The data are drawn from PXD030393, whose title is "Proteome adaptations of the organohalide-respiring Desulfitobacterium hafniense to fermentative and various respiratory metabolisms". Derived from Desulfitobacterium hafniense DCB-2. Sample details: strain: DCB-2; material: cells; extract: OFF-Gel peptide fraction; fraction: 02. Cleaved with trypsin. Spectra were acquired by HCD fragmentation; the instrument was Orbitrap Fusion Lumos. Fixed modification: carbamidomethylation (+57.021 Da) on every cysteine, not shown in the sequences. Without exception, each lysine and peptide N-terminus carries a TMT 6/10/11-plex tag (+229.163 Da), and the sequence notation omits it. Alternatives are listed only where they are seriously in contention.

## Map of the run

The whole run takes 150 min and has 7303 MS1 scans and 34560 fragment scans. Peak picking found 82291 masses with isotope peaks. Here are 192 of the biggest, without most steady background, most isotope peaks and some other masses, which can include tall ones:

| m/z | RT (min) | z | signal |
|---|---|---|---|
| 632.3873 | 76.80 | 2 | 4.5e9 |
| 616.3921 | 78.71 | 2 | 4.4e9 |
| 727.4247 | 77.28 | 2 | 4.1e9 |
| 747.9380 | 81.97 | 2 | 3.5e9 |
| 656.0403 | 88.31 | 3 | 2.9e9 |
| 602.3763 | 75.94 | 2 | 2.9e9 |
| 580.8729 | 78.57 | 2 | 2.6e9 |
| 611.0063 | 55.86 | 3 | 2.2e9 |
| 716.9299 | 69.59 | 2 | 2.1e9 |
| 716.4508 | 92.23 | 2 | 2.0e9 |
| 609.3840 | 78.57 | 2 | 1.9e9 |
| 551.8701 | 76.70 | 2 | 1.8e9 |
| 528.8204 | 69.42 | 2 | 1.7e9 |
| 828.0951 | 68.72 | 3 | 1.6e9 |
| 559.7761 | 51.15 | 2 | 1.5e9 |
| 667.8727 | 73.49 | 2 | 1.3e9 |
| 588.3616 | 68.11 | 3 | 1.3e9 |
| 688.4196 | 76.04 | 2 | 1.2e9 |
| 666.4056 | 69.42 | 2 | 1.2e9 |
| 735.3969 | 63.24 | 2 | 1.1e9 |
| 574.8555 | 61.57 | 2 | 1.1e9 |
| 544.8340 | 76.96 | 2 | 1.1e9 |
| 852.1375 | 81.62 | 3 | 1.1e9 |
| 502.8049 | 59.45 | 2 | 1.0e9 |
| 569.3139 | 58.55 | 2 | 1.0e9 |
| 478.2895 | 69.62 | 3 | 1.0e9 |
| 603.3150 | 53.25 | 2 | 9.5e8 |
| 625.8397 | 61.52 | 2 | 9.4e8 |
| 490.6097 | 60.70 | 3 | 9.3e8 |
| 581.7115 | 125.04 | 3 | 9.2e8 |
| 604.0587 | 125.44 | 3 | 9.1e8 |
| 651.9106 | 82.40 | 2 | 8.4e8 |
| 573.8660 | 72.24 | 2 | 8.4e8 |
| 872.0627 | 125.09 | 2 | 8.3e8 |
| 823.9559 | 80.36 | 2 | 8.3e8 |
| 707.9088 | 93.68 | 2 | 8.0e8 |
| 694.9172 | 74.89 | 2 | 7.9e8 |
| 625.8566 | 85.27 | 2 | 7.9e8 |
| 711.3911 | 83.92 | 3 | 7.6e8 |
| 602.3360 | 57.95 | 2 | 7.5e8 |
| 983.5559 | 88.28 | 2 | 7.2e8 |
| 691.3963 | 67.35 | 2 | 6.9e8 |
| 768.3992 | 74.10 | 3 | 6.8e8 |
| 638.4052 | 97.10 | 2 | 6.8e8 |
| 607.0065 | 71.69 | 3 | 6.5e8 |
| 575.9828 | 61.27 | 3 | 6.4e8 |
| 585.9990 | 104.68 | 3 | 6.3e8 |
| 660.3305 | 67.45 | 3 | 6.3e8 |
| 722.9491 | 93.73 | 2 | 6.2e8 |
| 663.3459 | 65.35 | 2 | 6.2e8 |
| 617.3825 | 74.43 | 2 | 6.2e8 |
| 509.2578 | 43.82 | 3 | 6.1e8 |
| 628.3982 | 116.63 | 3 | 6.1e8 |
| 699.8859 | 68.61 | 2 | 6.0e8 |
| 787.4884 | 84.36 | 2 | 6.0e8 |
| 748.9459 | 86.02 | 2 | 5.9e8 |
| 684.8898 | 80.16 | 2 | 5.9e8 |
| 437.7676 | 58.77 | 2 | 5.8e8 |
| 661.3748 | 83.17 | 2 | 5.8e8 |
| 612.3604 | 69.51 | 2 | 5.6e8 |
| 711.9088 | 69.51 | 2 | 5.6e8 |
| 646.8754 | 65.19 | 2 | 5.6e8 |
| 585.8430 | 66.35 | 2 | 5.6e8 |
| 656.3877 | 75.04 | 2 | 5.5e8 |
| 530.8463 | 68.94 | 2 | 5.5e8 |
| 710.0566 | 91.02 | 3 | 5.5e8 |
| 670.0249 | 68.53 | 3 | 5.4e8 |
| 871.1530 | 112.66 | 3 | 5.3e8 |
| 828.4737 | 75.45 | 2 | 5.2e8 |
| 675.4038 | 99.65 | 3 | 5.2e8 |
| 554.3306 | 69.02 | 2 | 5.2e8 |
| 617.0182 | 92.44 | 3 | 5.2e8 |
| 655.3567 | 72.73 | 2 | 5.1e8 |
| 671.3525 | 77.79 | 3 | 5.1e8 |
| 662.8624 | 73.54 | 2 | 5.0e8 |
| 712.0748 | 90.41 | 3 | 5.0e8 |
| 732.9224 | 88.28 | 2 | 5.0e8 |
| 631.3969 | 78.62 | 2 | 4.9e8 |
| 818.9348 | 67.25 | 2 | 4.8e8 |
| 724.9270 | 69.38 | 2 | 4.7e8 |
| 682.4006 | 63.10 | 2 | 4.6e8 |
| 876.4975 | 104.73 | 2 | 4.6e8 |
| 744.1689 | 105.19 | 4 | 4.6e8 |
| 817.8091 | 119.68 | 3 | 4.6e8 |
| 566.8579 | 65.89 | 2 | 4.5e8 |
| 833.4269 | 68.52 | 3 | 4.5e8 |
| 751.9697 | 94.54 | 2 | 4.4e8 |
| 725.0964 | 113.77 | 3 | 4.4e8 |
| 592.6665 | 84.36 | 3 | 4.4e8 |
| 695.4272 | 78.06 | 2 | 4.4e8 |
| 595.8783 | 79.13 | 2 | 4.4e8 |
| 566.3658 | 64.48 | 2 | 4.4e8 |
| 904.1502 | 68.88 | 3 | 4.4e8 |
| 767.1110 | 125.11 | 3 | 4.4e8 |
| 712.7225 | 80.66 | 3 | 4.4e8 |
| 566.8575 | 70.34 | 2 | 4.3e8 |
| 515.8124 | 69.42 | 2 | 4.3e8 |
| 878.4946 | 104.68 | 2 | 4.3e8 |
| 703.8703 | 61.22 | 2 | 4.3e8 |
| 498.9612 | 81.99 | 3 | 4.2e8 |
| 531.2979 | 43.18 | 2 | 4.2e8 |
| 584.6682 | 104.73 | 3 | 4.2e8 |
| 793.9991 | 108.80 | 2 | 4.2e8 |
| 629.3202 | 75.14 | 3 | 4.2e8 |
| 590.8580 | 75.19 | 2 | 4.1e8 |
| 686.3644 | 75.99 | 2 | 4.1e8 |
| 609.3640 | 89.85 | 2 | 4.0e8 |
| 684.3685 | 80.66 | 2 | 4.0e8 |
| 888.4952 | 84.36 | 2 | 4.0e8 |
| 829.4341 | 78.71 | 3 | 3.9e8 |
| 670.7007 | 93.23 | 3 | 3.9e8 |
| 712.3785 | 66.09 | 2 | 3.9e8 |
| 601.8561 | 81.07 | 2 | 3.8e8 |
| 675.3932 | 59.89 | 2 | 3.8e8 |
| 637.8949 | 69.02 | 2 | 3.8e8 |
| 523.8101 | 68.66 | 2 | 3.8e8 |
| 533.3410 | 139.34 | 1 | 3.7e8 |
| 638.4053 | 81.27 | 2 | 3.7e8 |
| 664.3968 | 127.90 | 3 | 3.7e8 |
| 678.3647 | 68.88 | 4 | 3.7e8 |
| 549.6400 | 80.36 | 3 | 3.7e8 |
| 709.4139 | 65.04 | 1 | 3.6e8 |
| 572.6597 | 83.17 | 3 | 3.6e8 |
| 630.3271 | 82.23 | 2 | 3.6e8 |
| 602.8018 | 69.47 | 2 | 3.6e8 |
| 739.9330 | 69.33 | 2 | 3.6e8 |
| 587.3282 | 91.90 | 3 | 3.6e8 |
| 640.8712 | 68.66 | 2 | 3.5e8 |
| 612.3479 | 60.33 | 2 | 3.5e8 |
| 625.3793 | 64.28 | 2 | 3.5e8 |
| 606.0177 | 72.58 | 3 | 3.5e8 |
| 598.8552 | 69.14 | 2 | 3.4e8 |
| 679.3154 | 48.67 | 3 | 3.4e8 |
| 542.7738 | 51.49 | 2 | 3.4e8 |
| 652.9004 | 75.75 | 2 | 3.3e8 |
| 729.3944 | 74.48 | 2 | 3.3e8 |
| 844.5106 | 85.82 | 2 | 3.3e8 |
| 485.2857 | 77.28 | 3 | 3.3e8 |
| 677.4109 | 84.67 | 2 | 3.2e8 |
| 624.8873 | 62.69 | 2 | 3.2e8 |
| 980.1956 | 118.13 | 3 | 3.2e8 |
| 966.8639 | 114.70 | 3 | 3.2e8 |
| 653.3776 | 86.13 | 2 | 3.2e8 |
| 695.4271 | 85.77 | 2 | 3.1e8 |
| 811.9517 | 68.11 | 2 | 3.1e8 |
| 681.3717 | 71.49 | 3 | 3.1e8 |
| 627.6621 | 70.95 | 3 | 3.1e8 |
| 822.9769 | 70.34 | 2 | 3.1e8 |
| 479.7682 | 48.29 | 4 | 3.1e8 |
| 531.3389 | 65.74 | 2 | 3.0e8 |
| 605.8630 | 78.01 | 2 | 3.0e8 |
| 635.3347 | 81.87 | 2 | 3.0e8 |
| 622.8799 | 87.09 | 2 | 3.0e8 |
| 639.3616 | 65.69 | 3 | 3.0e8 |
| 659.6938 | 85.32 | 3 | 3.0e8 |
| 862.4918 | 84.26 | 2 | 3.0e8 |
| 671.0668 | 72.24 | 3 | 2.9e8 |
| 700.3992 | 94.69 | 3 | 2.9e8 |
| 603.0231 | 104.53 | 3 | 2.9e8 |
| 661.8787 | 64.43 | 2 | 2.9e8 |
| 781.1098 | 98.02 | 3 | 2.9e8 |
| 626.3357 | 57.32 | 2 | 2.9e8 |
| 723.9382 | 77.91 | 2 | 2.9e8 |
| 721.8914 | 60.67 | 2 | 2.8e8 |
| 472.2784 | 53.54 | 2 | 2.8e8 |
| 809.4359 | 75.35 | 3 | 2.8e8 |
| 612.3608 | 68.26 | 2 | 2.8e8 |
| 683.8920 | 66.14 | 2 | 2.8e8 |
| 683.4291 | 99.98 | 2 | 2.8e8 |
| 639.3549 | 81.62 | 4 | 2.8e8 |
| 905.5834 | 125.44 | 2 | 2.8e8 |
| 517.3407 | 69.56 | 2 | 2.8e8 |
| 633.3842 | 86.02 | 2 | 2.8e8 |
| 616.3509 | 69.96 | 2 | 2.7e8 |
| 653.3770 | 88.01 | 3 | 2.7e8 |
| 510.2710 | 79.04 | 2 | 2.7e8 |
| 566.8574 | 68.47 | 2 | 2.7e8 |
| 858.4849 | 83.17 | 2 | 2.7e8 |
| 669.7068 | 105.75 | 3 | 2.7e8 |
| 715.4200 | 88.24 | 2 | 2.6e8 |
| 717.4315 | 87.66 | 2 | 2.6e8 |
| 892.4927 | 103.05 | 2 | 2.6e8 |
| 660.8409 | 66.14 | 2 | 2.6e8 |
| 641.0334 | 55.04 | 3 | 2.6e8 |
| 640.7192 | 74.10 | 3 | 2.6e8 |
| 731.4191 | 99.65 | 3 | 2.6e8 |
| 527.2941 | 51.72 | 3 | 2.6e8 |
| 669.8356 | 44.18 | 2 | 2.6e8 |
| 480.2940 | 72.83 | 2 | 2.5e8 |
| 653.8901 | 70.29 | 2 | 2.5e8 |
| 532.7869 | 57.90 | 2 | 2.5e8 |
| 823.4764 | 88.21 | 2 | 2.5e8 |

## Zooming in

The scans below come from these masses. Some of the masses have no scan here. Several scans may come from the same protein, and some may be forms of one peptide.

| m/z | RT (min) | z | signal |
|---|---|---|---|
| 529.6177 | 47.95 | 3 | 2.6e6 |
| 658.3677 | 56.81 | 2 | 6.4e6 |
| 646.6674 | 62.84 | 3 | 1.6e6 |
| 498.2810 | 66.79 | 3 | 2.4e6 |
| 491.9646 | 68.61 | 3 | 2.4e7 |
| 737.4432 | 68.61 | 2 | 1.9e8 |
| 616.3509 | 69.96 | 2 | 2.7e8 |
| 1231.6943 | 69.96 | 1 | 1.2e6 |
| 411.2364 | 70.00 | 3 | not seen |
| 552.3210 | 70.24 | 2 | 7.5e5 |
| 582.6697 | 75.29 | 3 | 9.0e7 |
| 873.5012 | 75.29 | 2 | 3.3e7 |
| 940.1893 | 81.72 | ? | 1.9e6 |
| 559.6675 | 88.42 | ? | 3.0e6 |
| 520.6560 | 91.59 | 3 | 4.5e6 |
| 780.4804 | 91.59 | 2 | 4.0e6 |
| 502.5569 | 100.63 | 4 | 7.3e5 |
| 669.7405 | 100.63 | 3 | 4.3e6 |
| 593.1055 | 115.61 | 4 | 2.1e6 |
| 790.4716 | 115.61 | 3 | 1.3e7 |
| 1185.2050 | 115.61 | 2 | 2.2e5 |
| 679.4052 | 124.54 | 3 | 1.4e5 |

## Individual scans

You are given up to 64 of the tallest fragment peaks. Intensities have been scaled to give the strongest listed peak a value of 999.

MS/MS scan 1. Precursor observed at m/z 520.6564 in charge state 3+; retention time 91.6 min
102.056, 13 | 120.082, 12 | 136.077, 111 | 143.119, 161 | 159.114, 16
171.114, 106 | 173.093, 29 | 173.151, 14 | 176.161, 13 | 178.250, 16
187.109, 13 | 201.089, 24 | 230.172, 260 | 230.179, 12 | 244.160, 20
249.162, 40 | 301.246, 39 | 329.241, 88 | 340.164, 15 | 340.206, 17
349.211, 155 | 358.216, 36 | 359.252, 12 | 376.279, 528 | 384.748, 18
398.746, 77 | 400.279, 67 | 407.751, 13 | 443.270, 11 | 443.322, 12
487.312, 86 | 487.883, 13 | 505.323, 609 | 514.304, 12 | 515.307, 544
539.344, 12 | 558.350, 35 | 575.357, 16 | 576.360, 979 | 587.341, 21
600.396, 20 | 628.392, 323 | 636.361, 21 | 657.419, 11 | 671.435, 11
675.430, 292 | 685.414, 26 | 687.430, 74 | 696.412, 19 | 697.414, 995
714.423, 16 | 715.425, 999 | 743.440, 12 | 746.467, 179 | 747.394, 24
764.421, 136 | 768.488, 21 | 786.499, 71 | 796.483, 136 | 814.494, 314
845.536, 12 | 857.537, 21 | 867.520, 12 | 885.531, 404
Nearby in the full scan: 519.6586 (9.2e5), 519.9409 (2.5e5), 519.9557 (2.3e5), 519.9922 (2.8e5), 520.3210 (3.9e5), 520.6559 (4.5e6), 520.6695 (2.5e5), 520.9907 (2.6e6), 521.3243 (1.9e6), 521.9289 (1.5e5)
Peak annotations: E immonium = 102.056, internal VA-CO = 143.119, internal SV-CO = 159.114, internal VA = 171.114, internal AE-CO = 173.093, internal SV = 187.109, internal AE = 201.089, whole tag = 230.172, y2-H2O²⁺ = 244.160, a1 = 301.246, b1 = 329.241, y1-NH3 = 359.252, y1 = 376.279, b2 = 400.279, a3 = 487.312, y2 = 505.323, b3 = 515.307, y3-H2O = 558.350, y3 = 576.360, a4 = 600.396, b4 = 628.392, y4-H2O = 657.419, y4 = 675.430, a5 = 687.430, b5-H2O = 697.414, b5 = 715.425, y5 = 746.467, a6 = 786.499, b6-H2O = 796.483, b6 = 814.494, y6 = 845.536, a7 = 857.537, b7-H2O = 867.520, b7 = 885.531
Proposed peptides:
1. VADLSVAVAEK, probability 0.99
Source protein: ATP synthase subunit b (atpF, Q24MN7)

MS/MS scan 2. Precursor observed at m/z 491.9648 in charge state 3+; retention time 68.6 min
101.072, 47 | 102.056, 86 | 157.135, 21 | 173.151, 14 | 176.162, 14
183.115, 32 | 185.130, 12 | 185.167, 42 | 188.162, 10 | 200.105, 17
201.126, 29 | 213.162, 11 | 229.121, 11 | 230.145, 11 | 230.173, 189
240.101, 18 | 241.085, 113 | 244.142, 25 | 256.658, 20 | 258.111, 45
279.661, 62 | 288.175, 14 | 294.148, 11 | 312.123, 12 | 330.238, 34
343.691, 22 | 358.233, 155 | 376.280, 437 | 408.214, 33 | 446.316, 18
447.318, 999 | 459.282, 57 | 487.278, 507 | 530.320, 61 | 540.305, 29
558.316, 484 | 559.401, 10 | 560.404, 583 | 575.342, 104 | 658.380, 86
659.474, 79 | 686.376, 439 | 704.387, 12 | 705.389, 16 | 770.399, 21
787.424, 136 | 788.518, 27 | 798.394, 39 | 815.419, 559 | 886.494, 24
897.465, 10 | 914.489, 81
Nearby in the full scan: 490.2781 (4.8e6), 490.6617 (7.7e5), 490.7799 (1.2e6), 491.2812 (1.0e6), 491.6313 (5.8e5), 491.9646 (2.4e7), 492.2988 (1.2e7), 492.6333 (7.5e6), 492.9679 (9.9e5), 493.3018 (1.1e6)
Peak annotations: Q immonium = 101.072, E immonium = 102.056, internal IA-CO = 157.135, internal IA = 185.130, internal VI-CO = 185.167, internal AQ = 200.105, internal EV-CO = 201.126, internal VI = 213.162, internal EV = 229.121, whole tag = 230.173, internal QE-H2O = 240.101, internal QE = 258.111, y4²⁺ = 330.238, b1 = 358.233, y1 = 376.280, y2 = 447.318, a2 = 459.282, b2 = 487.278, a3 = 530.320, b3-H2O = 540.305, b3 = 558.316, y3 = 560.404, a4 = 658.380, y4 = 659.474, b4 = 686.376, a5 = 787.424, y5 = 788.518, b5-NH3 = 798.394, b5 = 815.419, a6 = 886.494, b6-NH3 = 897.465, b6 = 914.489
Proposed peptides:
1. QEAQEVIAK, probability 0.99
Source protein: ATP synthase subunit b (atpF, Q24MN7)

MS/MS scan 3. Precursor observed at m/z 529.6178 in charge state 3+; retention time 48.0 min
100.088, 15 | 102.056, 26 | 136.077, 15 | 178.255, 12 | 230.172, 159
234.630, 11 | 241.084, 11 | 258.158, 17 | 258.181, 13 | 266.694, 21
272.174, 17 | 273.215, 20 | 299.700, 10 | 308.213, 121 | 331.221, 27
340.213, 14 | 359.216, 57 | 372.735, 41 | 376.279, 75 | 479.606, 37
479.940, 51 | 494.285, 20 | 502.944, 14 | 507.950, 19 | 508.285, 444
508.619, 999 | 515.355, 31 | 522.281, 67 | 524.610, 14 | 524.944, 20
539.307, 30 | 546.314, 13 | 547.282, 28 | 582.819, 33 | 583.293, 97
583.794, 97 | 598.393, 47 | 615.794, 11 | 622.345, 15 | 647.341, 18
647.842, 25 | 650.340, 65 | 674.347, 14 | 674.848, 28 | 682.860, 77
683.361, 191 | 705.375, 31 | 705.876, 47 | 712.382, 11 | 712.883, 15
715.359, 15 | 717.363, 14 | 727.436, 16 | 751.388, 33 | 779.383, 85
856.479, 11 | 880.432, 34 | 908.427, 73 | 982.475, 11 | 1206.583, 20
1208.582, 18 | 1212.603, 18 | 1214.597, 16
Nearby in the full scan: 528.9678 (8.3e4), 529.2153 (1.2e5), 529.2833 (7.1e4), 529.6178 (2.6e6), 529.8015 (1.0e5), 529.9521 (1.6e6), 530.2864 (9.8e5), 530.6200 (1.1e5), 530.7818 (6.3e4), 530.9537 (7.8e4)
Peak annotations: E immonium = 102.056, Y immonium = 136.077, whole tag = 230.172, y2-NH3²⁺ = 258.181, y2²⁺ = 266.694, y3-CH4SO²⁺ = 308.213, a1 = 331.221, y3²⁺ = 340.213, b1 = 359.216, y1 = 376.279, a2 = 494.285, p-CH4SO³⁺ = 508.285, y2-NH3 = 515.355, b2 = 522.281, a3 = 622.345, b3 = 650.340, a4 = 751.388, b4 = 779.383, a5 = 880.432, b5 = 908.427
Proposed peptides:
1. EYQEEM(+15.99)RK, probability 0.99
Source protein: ATP synthase subunit b (atpF, Q24MN7)

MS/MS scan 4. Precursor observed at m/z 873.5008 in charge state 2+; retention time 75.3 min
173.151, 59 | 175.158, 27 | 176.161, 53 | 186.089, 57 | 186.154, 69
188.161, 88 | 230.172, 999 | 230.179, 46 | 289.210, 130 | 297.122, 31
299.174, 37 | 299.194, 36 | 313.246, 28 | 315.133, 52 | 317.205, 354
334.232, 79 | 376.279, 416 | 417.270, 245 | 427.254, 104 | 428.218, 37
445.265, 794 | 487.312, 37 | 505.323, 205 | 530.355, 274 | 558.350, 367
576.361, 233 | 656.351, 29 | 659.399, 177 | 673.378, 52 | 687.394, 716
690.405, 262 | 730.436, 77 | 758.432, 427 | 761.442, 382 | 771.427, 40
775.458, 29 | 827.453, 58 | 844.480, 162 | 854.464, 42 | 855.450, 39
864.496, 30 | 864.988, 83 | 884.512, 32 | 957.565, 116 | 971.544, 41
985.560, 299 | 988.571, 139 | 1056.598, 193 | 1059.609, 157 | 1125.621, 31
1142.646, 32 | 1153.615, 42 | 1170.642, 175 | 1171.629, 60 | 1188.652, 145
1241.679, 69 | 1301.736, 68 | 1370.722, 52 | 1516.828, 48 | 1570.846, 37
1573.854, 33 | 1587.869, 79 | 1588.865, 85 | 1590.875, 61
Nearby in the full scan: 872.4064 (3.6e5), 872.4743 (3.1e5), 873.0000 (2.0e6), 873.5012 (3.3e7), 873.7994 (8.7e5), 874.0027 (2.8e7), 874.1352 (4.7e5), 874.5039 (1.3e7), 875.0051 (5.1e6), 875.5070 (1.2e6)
Peak annotations: internal AN = 186.089, whole tag = 230.172, a1 = 289.210, internal EAN-H2O = 297.122, internal ANI = 299.174, internal EAN = 315.133, b1 = 317.205, y1 = 376.279, a2 = 417.270, b2-H2O = 427.254, internal IEAN = 428.218, b2 = 445.265, y2-H2O = 487.312, y2 = 505.323, a3 = 530.355, b3 = 558.350, y3 = 576.361, a4 = 659.399, y4-NH3 = 673.378, b4 = 687.394, y4 = 690.405, a5 = 730.436, b5 = 758.432, y5 = 761.442, b6-H2O = 854.464, b6-NH3 = 855.450, p-H2O²⁺ = 864.496, p-NH3²⁺ = 864.988, a7 = 957.565, y7-NH3 = 971.544, b7 = 985.560, y7 = 988.571, b8 = 1056.598, y8 = 1059.609, a9 = 1142.646, b9-NH3 = 1153.615, b9 = 1170.642, y9-NH3 = 1171.629, y9 = 1188.652, b10 = 1241.679, y10 = 1301.736, b11 = 1370.722
Proposed peptides:
1. SQIEANIANAEK, probability 0.99
Source protein: ATP synthase subunit b (atpF, Q24MN7)

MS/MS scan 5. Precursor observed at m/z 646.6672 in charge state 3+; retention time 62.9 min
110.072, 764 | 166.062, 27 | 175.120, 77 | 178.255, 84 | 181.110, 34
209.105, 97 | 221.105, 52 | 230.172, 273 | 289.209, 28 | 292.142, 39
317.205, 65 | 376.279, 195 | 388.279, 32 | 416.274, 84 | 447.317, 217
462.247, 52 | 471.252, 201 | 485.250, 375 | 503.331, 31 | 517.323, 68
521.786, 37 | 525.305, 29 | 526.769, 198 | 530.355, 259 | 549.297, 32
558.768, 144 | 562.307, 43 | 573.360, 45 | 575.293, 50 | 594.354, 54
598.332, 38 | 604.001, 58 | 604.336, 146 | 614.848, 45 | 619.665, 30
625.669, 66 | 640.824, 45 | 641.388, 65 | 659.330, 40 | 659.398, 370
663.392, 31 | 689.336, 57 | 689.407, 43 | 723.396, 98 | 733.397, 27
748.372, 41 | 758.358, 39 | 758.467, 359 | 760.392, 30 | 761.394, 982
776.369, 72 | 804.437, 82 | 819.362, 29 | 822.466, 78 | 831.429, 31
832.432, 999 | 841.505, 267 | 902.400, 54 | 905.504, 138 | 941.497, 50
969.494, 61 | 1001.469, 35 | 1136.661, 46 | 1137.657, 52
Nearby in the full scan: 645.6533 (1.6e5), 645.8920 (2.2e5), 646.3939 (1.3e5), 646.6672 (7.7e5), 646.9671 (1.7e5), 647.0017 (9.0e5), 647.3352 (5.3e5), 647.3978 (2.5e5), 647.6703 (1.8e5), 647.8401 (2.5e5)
Peak annotations: H immonium = 110.072, internal AH-CO = 181.110, internal AH = 209.105, whole tag = 230.172, a1 = 289.209, b1 = 317.205, y1 = 376.279, a2 = 388.279, b2 = 416.274, y2 = 447.317, b7²⁺ = 485.250, b3 = 517.323, y3-CH4SO = 530.355, b8²⁺ = 558.768, y3 = 594.354, y4-CH4SO = 659.398, y4 = 723.396, a5 = 733.397, y5-CH4SO = 758.467, b5 = 761.394, a6 = 804.437, y5 = 822.466, b6 = 832.432, y6-CH4SO = 905.504, a7 = 941.497, b7 = 969.494
Proposed peptides:
1. SVTEDAHM(+15.99)VEM(+15.99)AK, probability 0.99
Source protein: Transcriptional regulator, GntR family (Dhaf_2547, B8FV65)

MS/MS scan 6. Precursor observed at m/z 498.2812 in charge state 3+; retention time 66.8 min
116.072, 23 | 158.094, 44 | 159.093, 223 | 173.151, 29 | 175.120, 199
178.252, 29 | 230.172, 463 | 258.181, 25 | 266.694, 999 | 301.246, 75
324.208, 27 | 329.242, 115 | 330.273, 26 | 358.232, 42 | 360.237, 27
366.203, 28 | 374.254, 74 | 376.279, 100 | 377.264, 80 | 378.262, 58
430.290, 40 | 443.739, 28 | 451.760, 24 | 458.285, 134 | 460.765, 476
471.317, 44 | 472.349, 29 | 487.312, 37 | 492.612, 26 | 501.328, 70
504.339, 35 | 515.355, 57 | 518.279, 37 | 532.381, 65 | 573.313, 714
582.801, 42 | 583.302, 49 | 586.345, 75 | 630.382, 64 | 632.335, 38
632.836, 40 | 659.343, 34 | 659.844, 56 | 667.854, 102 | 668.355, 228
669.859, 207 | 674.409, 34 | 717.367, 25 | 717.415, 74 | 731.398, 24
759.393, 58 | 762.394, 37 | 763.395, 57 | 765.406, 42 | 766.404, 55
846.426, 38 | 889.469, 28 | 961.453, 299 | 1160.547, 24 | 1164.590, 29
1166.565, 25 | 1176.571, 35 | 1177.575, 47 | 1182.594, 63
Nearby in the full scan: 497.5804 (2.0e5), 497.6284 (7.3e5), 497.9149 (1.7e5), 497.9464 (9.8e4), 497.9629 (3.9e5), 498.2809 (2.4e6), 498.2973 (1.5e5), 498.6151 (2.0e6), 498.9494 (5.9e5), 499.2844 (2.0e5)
Peak annotations: y1-NH3 = 158.094, W immonium = 159.093, y1 = 175.120, whole tag = 230.172, y2-NH3²⁺ = 258.181, y2²⁺ = 266.694, a1 = 301.246, y3²⁺ = 324.208, b1 = 329.242, a2 = 430.290, y5-H2O²⁺ = 451.760, b2 = 458.285, y5²⁺ = 460.765, y2-NH3 = 515.355, y6²⁺ = 518.279, y2 = 532.381, b3 = 573.313, y7²⁺ = 582.801, y7²⁺+i = 583.302, y3-NH3 = 630.382, y4-NH3 = 717.415, a4 = 731.398, b4 = 759.393, b5 = 846.426, b6 = 961.453, y7 = 1164.590
Proposed peptides:
1. VEDWSDKR, probability 0.99
Source protein: 4Fe-4S ferredoxin iron-sulfur binding domain-containing protein (Dhaf_4394, B8FVJ7)

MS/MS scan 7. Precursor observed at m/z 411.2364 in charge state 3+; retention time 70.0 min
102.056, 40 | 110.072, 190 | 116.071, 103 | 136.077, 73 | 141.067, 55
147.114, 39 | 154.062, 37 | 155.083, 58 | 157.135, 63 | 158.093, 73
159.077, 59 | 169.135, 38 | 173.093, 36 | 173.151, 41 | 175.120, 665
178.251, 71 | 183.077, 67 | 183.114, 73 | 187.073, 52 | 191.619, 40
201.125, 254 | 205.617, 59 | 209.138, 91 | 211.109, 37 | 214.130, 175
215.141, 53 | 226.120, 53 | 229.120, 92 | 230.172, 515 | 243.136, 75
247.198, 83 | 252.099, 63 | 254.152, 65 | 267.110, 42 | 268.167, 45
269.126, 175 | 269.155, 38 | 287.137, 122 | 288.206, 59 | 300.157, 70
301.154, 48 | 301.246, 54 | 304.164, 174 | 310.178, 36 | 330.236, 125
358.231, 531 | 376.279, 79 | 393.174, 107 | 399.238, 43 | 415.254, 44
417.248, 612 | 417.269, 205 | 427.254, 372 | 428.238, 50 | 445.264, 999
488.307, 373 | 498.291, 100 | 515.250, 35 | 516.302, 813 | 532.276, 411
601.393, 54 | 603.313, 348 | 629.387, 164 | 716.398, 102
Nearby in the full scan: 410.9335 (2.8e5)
Peak annotations: E immonium = 102.056, internal SA-H2O = 141.067, y1-NH3 = 158.093, internal SA = 159.077, y1 = 175.120, internal AD = 187.073, internal DI-CO = 201.125, internal IE-CO = 215.141, internal DI = 229.120, whole tag = 230.172, internal IE = 243.136, y2-NH3 = 287.137, internal LAD = 300.157, y2 = 304.164, a1 = 330.236, b1 = 358.231, y3-H2O = 399.238, y3 = 417.248, a2 = 417.269, b2-H2O = 427.254, b2-NH3 = 428.238, b2 = 445.264, a3 = 488.307, b3-H2O = 498.291, y4-NH3 = 515.250, b3 = 516.302, y4 = 532.276, a4 = 601.393, y5 = 603.313, b4 = 629.387, y6 = 716.398
Proposed peptides:
1. QSALADIER, probability 0.99
Source protein: ATP synthase subunit b (atpF, Q24MN7)

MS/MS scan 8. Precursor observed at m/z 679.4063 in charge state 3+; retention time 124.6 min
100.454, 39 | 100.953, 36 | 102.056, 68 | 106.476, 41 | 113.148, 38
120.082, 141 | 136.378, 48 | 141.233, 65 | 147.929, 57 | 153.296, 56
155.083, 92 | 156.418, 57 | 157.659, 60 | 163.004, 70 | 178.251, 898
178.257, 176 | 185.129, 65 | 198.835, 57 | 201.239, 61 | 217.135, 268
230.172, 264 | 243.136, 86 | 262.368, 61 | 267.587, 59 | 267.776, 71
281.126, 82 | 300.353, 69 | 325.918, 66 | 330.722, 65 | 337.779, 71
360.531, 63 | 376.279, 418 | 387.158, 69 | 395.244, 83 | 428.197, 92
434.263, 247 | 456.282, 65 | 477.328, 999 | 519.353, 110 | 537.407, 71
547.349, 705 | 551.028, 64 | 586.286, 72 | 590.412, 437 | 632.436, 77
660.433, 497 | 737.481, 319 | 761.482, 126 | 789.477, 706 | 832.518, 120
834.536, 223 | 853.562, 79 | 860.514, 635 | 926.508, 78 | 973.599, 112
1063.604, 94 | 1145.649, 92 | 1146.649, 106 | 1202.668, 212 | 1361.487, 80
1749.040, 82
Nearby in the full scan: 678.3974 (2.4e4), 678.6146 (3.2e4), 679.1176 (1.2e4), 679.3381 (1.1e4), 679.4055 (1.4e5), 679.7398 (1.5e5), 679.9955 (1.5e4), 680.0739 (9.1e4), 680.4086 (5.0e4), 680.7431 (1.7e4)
Peak annotations: E immonium = 102.056, F immonium = 120.082, internal GP = 155.083, internal AL = 185.129, whole tag = 230.172, internal LE = 243.136, y1 = 376.279, b2 = 434.263, y2 = 477.328, a3 = 519.353, b3 = 547.349, y3 = 590.412, a4 = 632.436, b4 = 660.433, y4 = 737.481, a5 = 761.482, b5 = 789.477, a6 = 832.518, y5 = 834.536, b6 = 860.514, b7 = 973.599, y8 = 1063.604, b9 = 1145.649, b9+i = 1146.649, b10 = 1202.668
Proposed peptides:
1. GFILEALGDGPFLTK, probability 0.99
Source protein: GAF modulated sigma54 specific transcriptional regulator, Fis family (Dhaf_0515, B8FUT6)

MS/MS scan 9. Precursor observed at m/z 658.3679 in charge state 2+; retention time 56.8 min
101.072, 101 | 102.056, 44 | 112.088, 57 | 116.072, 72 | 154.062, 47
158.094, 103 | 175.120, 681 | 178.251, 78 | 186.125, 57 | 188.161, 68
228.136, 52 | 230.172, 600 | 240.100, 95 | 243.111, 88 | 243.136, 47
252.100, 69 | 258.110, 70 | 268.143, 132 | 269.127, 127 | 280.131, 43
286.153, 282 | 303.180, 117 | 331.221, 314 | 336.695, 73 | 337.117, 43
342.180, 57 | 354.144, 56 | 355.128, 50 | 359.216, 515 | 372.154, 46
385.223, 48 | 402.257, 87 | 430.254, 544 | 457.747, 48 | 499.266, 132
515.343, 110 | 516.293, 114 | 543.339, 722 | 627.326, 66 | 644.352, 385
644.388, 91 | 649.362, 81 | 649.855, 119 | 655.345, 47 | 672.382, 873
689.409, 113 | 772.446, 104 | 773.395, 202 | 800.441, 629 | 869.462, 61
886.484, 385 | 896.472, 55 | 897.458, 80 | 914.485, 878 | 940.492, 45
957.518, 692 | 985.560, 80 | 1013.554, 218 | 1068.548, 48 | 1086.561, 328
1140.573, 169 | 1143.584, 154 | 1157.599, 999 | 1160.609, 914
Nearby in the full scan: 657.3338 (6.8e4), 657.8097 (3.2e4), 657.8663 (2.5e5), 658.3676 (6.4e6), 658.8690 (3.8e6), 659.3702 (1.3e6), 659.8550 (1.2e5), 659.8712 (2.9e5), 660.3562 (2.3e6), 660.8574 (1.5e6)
Peak annotations: Q immonium = 101.072, E immonium = 102.056, R-NH3 immonium = 112.088, y1-NH3 = 158.094, y1 = 175.120, internal VQ = 228.136, whole tag = 230.172, internal EQ-H2O = 240.100, internal QN = 243.111, internal LE = 243.136, internal EQ = 258.110, y2-NH3 = 286.153, y2 = 303.180, a1 = 331.221, internal QNV = 342.180, internal EQN-H2O = 354.144, b1 = 359.216, internal EQN = 372.154, y3-NH3 = 385.223, a2 = 402.257, b2 = 430.254, y4-NH3 = 499.266, a3 = 515.343, y4 = 516.293, b3 = 543.339, y5-NH3 = 627.326, y5 = 644.352, a4 = 644.388, p-H2O²⁺ = 649.362, p-NH3²⁺ = 649.855, b4 = 672.382, a5 = 772.446, y6 = 773.395, b5 = 800.441, y7-NH3 = 869.462, y7 = 886.484, b6-H2O = 896.472, b6-NH3 = 897.458, b6 = 914.485, y8-NH3 = 940.492, y8 = 957.518, a7 = 985.560, b7 = 1013.554
Proposed peptides:
1. EALEQNVQR, probability 0.99
Source protein: Aminotransferase class IV (Dhaf_4442, B8FVP5)

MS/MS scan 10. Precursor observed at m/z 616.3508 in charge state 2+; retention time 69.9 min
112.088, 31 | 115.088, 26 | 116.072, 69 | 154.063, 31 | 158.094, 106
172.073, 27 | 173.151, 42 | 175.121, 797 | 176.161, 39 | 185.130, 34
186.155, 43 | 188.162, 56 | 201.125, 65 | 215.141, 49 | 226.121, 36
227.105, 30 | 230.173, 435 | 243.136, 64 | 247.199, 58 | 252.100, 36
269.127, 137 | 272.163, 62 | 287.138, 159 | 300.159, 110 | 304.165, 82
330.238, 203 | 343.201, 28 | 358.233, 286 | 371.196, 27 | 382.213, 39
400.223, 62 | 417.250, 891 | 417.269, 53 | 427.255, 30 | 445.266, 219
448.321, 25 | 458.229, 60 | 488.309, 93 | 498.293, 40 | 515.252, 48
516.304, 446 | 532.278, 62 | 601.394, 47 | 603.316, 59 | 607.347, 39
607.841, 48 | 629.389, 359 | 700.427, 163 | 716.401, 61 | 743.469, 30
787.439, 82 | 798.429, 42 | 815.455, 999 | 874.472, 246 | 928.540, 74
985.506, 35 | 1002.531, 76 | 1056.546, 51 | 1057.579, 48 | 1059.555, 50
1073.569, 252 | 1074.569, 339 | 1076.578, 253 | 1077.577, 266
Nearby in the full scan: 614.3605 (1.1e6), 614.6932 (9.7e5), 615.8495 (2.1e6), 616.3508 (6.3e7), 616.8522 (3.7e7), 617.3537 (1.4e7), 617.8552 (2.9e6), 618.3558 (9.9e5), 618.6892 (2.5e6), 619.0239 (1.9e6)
The same neutral mass as scan 7, in a different charge state and at about the same time. Recurring here: that scan's b3, b4, y1, y2, y3, y4, y5 and y6.
Peak annotations: R-NH3 immonium = 112.088, y1-NH3 = 158.094, y1 = 175.121, internal AL = 185.130, internal IE-CO = 215.141, whole tag = 230.173, internal IE = 243.136, internal SAL = 272.163, y2-NH3 = 287.138, internal LAD = 300.159, y2 = 304.165, a1 = 330.238, internal SALA = 343.201, b1 = 358.233, internal ALAD = 371.196, y3-NH3 = 400.223, y3 = 417.250, a2 = 417.269, b2-H2O = 427.255, b2 = 445.266, a3 = 488.309, b3-H2O = 498.293, y4-NH3 = 515.252, b3 = 516.304, y4 = 532.278, a4 = 601.394, y5 = 603.316, p-H2O²⁺ = 607.347, p-NH3²⁺ = 607.841, b4 = 629.389, b5 = 700.427, y6 = 716.401, y7 = 787.439, b6-NH3 = 798.429, b6 = 815.455, y8 = 874.472, b7 = 928.540, b8 = 1057.579
Proposed peptides:
1. QSALADIER, probability 0.99
Source protein: ATP synthase subunit b (atpF, Q24MN7)

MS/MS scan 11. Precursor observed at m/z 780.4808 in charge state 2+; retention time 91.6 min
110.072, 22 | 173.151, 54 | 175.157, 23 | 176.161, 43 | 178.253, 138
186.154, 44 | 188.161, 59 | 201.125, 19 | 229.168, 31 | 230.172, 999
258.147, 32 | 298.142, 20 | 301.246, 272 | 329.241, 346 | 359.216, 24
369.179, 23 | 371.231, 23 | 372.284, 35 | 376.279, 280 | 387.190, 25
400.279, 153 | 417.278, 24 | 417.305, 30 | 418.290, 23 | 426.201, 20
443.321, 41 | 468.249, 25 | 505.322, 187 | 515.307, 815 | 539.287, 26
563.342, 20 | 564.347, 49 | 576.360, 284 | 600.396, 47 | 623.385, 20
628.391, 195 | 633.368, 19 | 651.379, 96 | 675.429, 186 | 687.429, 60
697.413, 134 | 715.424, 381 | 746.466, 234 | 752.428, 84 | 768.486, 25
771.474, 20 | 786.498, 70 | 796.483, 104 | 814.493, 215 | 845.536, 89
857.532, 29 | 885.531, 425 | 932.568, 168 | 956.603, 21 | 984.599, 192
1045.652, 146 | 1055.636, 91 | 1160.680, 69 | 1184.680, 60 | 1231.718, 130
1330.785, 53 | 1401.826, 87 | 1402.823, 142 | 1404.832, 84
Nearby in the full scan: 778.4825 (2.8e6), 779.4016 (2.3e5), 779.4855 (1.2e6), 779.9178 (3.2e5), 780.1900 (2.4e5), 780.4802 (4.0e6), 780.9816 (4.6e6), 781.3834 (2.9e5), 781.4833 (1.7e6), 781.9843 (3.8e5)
Same neutral mass as scan 1, in a different charge state and at about the same time. The peaks in common include scan 1's b6, b7, y1, y2, y3, y4, y5 and y6.
Peak annotations: internal LS = 201.125, whole tag = 230.172, internal SVA = 258.147, a1 = 301.246, b1 = 329.241, internal LSVA = 371.231, a2 = 372.284, y1 = 376.279, internal ADLS = 387.190, b2 = 400.279, y2 = 505.322, b3 = 515.307, y3 = 576.360, a4 = 600.396, b4 = 628.391, y4 = 675.429, a5 = 687.429, b5-H2O = 697.413, b5 = 715.424, y5 = 746.466, p-H2O²⁺ = 771.474, a6 = 786.498, b6-H2O = 796.483, b6 = 814.493, y6 = 845.536, a7 = 857.532, b7 = 885.531, y7 = 932.568, a8 = 956.603, b8 = 984.599, y8 = 1045.652, b9 = 1055.636, y9 = 1160.680, b10 = 1184.680, y10 = 1231.718
Proposed peptides:
1. VADLSVAVAEK, probability 0.99
Source protein: ATP synthase subunit b (atpF, Q24MN7)

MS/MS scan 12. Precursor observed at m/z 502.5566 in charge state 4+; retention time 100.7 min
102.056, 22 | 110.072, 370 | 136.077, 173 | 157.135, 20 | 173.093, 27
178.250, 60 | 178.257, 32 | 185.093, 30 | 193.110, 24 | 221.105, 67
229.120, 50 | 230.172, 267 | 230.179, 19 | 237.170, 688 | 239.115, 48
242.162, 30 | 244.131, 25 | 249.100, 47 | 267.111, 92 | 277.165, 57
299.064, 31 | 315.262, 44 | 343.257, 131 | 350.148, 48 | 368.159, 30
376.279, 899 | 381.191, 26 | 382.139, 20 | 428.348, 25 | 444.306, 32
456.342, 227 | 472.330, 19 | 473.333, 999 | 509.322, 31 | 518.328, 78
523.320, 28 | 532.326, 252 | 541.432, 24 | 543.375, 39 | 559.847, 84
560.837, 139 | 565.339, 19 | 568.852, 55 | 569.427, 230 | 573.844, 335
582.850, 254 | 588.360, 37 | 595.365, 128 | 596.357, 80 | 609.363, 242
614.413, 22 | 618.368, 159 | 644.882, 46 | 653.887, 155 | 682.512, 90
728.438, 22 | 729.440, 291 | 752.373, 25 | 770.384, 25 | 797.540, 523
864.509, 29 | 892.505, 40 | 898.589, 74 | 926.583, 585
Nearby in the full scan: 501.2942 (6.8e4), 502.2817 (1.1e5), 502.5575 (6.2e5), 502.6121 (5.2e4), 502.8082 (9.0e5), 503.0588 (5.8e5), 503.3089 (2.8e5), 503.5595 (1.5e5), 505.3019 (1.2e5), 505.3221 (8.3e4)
Peak annotations: E immonium = 102.056, H immonium = 110.072, internal TA = 173.093, internal HT-H2O = 221.105, internal LD = 229.120, whole tag = 230.172, y2²⁺ = 237.170, internal HT = 239.115, internal TAA = 244.131, internal EH-H2O = 249.100, internal EH = 267.111, a1 = 315.262, b1 = 343.257, internal EHT-H2O = 350.148, internal EHT = 368.159, y1 = 376.279, internal HTAA = 381.191, internal DEH = 382.139, a2 = 428.348, b2 = 456.342, y2 = 473.333, b7-H2O²⁺ = 523.320, b7²⁺ = 532.326, a3 = 541.432, b3 = 569.427, b8-H2O²⁺ = 573.844, b8²⁺ = 582.850, y3 = 588.360, b9-H2O²⁺ = 609.363, b9²⁺ = 618.368, b10-H2O²⁺ = 644.882, b10²⁺ = 653.887, b4 = 682.512, b5 = 797.540, a6 = 898.589, b6 = 926.583
Proposed peptides:
1. LLLLDEHTAALDPK, probability 0.99
Source protein: ABC transporter related (Dhaf_2830, B8FXD5)

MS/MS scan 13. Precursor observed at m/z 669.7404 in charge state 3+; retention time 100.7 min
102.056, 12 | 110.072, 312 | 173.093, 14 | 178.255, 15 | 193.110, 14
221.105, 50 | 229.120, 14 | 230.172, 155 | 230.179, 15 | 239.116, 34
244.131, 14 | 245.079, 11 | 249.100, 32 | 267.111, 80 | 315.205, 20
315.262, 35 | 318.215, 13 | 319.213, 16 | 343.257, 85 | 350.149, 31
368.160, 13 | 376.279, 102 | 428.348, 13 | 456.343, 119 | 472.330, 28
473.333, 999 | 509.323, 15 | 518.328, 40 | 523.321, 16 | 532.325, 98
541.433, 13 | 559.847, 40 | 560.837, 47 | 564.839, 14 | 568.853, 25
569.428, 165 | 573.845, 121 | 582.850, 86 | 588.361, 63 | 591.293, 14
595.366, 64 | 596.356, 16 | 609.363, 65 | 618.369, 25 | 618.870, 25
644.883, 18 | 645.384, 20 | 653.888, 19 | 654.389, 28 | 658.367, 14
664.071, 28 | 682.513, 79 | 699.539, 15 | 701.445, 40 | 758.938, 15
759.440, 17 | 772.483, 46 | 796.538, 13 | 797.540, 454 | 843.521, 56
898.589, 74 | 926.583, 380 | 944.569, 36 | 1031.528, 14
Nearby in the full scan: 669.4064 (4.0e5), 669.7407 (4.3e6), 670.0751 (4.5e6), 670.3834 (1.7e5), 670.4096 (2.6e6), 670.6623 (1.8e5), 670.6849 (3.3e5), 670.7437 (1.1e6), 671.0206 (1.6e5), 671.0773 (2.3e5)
The same neutral mass as scan 12, in a different charge state and at about the same time. Recurring here: scan 12's b6, b7²⁺, b8²⁺, b9²⁺, b10²⁺, y1, y2 and y3.
Peak annotations: E immonium = 102.056, H immonium = 110.072, internal TA = 173.093, internal HT-H2O = 221.105, internal LD = 229.120, whole tag = 230.172, internal HT = 239.116, internal TAA = 244.131, internal DE = 245.079, internal EH-H2O = 249.100, internal EH = 267.111, a1 = 315.262, b1 = 343.257, internal EHT-H2O = 350.149, internal EHT = 368.160, y1 = 376.279, a2 = 428.348, b2 = 456.343, y2 = 473.333, b7-H2O²⁺ = 523.321, b7²⁺ = 532.325, a3 = 541.433, b3 = 569.428, b8-H2O²⁺ = 573.845, b8²⁺ = 582.850, y3 = 588.361, b9-H2O²⁺ = 609.363, b9²⁺ = 618.369, b9²⁺+i = 618.870, b10-H2O²⁺ = 644.883, b10-H2O²⁺+i = 645.384, b10²⁺ = 653.888, b10²⁺+i = 654.389, p-NH3³⁺ = 664.071, b4 = 682.513, y4 = 701.445, b12-H2O²⁺ = 758.938, b12-H2O²⁺+i = 759.440, y5 = 772.483, b5 = 797.540, y6 = 843.521, a6 = 898.589, b6 = 926.583, y7 = 944.569
Proposed peptides:
1. LLLLDEHTAALDPK, probability 0.99
Source protein: ABC transporter related (Dhaf_2830, B8FXD5)

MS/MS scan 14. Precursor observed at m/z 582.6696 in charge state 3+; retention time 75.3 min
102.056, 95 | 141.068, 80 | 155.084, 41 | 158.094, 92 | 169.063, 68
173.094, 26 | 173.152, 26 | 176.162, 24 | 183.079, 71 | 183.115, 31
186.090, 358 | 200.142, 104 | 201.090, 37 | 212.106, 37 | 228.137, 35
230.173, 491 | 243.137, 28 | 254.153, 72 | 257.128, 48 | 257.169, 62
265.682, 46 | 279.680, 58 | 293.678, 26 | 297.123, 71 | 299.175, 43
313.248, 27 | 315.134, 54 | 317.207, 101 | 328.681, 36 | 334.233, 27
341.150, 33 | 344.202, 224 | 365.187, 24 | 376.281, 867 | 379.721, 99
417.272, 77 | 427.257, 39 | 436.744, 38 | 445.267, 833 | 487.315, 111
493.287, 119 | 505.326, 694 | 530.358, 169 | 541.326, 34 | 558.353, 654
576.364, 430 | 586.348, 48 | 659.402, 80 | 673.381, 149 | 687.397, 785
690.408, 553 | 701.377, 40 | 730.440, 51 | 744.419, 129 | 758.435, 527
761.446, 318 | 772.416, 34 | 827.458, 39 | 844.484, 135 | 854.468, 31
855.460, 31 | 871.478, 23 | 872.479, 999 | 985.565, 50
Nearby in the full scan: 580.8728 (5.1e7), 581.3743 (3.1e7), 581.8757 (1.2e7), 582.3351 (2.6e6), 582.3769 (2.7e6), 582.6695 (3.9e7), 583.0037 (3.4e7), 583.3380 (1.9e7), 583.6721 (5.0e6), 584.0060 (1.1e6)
Same neutral mass as scan 4, in a different charge state and at about the same time. The peaks in common include that scan's b4, b5, b7, y1, y2, y3, y4 and y5.
Peak annotations: E immonium = 102.056, internal AN-CO = 158.094, internal EA-CO = 173.094, internal EA-H2O = 183.079, internal AN = 186.090, internal NI-CO = 200.142, internal EA = 201.090, internal NI = 228.137, whole tag = 230.173, internal IE = 243.137, internal ANA = 257.128, y3-H2O²⁺ = 279.680, internal EAN-H2O = 297.123, internal ANI = 299.175, internal EAN = 315.134, b1 = 317.207, y1 = 376.281, a2 = 417.272, b2-H2O = 427.257, b2 = 445.267, y2-H2O = 487.315, y2 = 505.326, a3 = 530.358, b3-NH3 = 541.326, b3 = 558.353, y3 = 576.364, a4 = 659.402, y4-NH3 = 673.381, b4 = 687.397, y4 = 690.408, a5 = 730.440, y5-NH3 = 744.419, b5 = 758.435, y5 = 761.446, a6 = 844.484, b6-H2O = 854.468, b6-NH3 = 855.460, b6 = 872.479, b7 = 985.565
Proposed peptides:
1. SQIEANIANAEK, probability 0.99
Source protein: ATP synthase subunit b (atpF, Q24MN7)

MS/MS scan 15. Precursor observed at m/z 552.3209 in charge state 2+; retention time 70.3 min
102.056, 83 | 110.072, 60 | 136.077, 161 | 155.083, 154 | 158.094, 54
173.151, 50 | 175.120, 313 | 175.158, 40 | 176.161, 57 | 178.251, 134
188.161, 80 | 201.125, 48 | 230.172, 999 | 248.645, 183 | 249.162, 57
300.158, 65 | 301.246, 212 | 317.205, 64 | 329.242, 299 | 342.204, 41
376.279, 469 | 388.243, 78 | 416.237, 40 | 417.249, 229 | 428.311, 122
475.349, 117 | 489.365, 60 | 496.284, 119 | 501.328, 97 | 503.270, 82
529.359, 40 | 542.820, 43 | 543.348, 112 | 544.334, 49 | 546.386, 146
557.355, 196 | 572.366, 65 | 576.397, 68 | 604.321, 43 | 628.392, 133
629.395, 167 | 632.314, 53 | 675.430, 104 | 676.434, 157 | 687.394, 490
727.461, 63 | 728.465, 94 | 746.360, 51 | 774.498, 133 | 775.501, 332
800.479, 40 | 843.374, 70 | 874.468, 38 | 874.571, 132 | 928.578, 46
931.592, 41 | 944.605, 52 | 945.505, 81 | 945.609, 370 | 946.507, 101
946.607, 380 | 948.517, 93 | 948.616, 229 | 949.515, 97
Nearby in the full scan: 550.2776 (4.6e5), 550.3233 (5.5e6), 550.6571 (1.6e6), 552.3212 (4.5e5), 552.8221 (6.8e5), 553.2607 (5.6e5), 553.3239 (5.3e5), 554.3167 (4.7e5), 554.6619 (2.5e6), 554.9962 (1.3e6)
Compared with scan 10, the neutral mass is about 128.06 Da lighter. The peaks in common include scan 10's y1 and y3. Shifted by that mass: that scan's b2 to 317.205 (b1 here), b3 to 388.243 (b2 here), b4 to 501.328 (b3 here), b5 to 572.366 (b4 here), b6 to 687.394 (b5 here).
Peak annotations: E immonium = 102.056, y1-NH3 = 158.094, y1 = 175.120, whole tag = 230.172, b1 = 317.205, b2 = 388.243, y3 = 417.249, b3 = 501.328, b4 = 572.366, b5 = 687.394, b6 = 800.479
Proposed peptides:
1. SALADIER, probability 0.99
Source protein: ATP synthase subunit b (atpF, Q24MN7)

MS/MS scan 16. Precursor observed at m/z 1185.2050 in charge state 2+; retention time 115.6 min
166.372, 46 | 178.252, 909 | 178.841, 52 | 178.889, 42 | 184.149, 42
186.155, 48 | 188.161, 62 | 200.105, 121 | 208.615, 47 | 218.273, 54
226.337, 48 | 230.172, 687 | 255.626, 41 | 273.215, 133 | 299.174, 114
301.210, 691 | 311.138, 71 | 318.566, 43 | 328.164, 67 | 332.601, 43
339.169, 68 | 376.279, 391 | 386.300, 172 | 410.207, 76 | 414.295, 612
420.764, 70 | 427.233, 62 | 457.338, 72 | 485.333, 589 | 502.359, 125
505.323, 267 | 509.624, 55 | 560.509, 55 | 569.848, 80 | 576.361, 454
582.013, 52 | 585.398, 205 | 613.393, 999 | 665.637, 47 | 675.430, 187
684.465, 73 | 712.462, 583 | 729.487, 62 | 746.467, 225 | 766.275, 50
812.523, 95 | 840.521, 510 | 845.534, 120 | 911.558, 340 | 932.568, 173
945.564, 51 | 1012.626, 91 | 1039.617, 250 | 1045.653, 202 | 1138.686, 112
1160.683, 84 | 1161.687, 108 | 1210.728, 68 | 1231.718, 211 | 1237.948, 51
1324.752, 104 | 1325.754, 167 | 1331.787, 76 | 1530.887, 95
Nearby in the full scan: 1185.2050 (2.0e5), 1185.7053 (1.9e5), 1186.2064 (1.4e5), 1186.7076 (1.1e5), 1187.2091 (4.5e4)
Relative to scan 1, this peptide measures about 809.45 Da heavier. The peaks in common include scan 1's y1, y2, y3, y4, y5 and y6. Moved by the same mass: that scan's b1 to 1138.686 (b9 here), b3 to 1324.752 (b11 here).
Peak annotations: internal AQ = 200.105, whole tag = 230.172, a1 = 273.215, internal AQV = 299.174, b1 = 301.210, internal QAQ = 328.164, y1 = 376.279, a2 = 386.300, b2 = 414.295, internal AQVQ = 427.233, a3 = 457.338, b3 = 485.333, y2 = 505.323, y3 = 576.361, a4 = 585.398, b4 = 613.393, y4 = 675.430, a5 = 684.465, b5 = 712.462, y5 = 746.467, a6 = 812.523, b6 = 840.521, y6 = 845.534, b7 = 911.558, y7 = 932.568, b8 = 1039.617, y8 = 1045.653, b9 = 1138.686, y9 = 1160.683, y9+i = 1161.687, y10 = 1231.718, b11 = 1324.752, b11+i = 1325.754
Proposed peptides:
1. AIAQVQAQVADLSVAVAEK, probability 0.99
Source protein: ATP synthase subunit b (atpF, Q24MN7)

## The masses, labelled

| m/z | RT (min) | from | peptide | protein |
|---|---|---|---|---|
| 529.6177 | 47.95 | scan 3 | EYQEEM(+15.99)RK | atpF |
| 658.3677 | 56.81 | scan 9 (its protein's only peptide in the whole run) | EALEQNVQR | Aminotransferase class IV (B8FVP5) (rests on one peptide) |
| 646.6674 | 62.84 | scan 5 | SVTEDAHM(+15.99)VEM(+15.99)AK | Transcriptional regulator, GntR family (B8FV65) |
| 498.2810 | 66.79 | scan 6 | VEDWSDKR | 4Fe-4S ferredoxin iron-sulfur binding domain-containing protein (B8FVJ7) |
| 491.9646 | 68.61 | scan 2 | QEAQEVIAK | atpF |
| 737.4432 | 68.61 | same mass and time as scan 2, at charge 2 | QEAQEVIAK | atpF |
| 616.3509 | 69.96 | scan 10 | QSALADIER | atpF |
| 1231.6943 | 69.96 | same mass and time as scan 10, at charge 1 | QSALADIER | atpF |
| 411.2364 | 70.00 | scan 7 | QSALADIER | atpF |
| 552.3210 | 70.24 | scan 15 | SALADIER | atpF |
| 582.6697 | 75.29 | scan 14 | SQIEANIANAEK | atpF |
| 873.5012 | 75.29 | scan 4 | SQIEANIANAEK | atpF |
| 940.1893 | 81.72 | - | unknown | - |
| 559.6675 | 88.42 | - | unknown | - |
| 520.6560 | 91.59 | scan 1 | VADLSVAVAEK | atpF |
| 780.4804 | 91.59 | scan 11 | VADLSVAVAEK | atpF |
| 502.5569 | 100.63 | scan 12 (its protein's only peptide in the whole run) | LLLLDEHTAALDPK | ABC transporter related (B8FXD5) (rests on one peptide) |
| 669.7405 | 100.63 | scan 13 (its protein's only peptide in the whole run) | LLLLDEHTAALDPK | ABC transporter related (B8FXD5) (rests on one peptide) |
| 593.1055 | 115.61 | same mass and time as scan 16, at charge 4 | AIAQVQAQVADLSVAVAEK | atpF |
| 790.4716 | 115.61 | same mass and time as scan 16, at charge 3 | AIAQVQAQVADLSVAVAEK | atpF |
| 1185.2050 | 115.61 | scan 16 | AIAQVQAQVADLSVAVAEK | atpF |
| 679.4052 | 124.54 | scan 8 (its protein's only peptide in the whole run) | GFILEALGDGPFLTK | GAF modulated sigma54 specific transcriptional regulator, Fis family (B8FUT6) (rests on one peptide) |

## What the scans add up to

- Scans 1, 2, 3, 4, 7, 10, 11, 14, 15 and 16: 7 peptides of ATP synthase subunit b (atpF, Q24MN7). These scans cover residues 41-52, 63-70, 73-81, 106-114 and 119-137 of its 164 residues.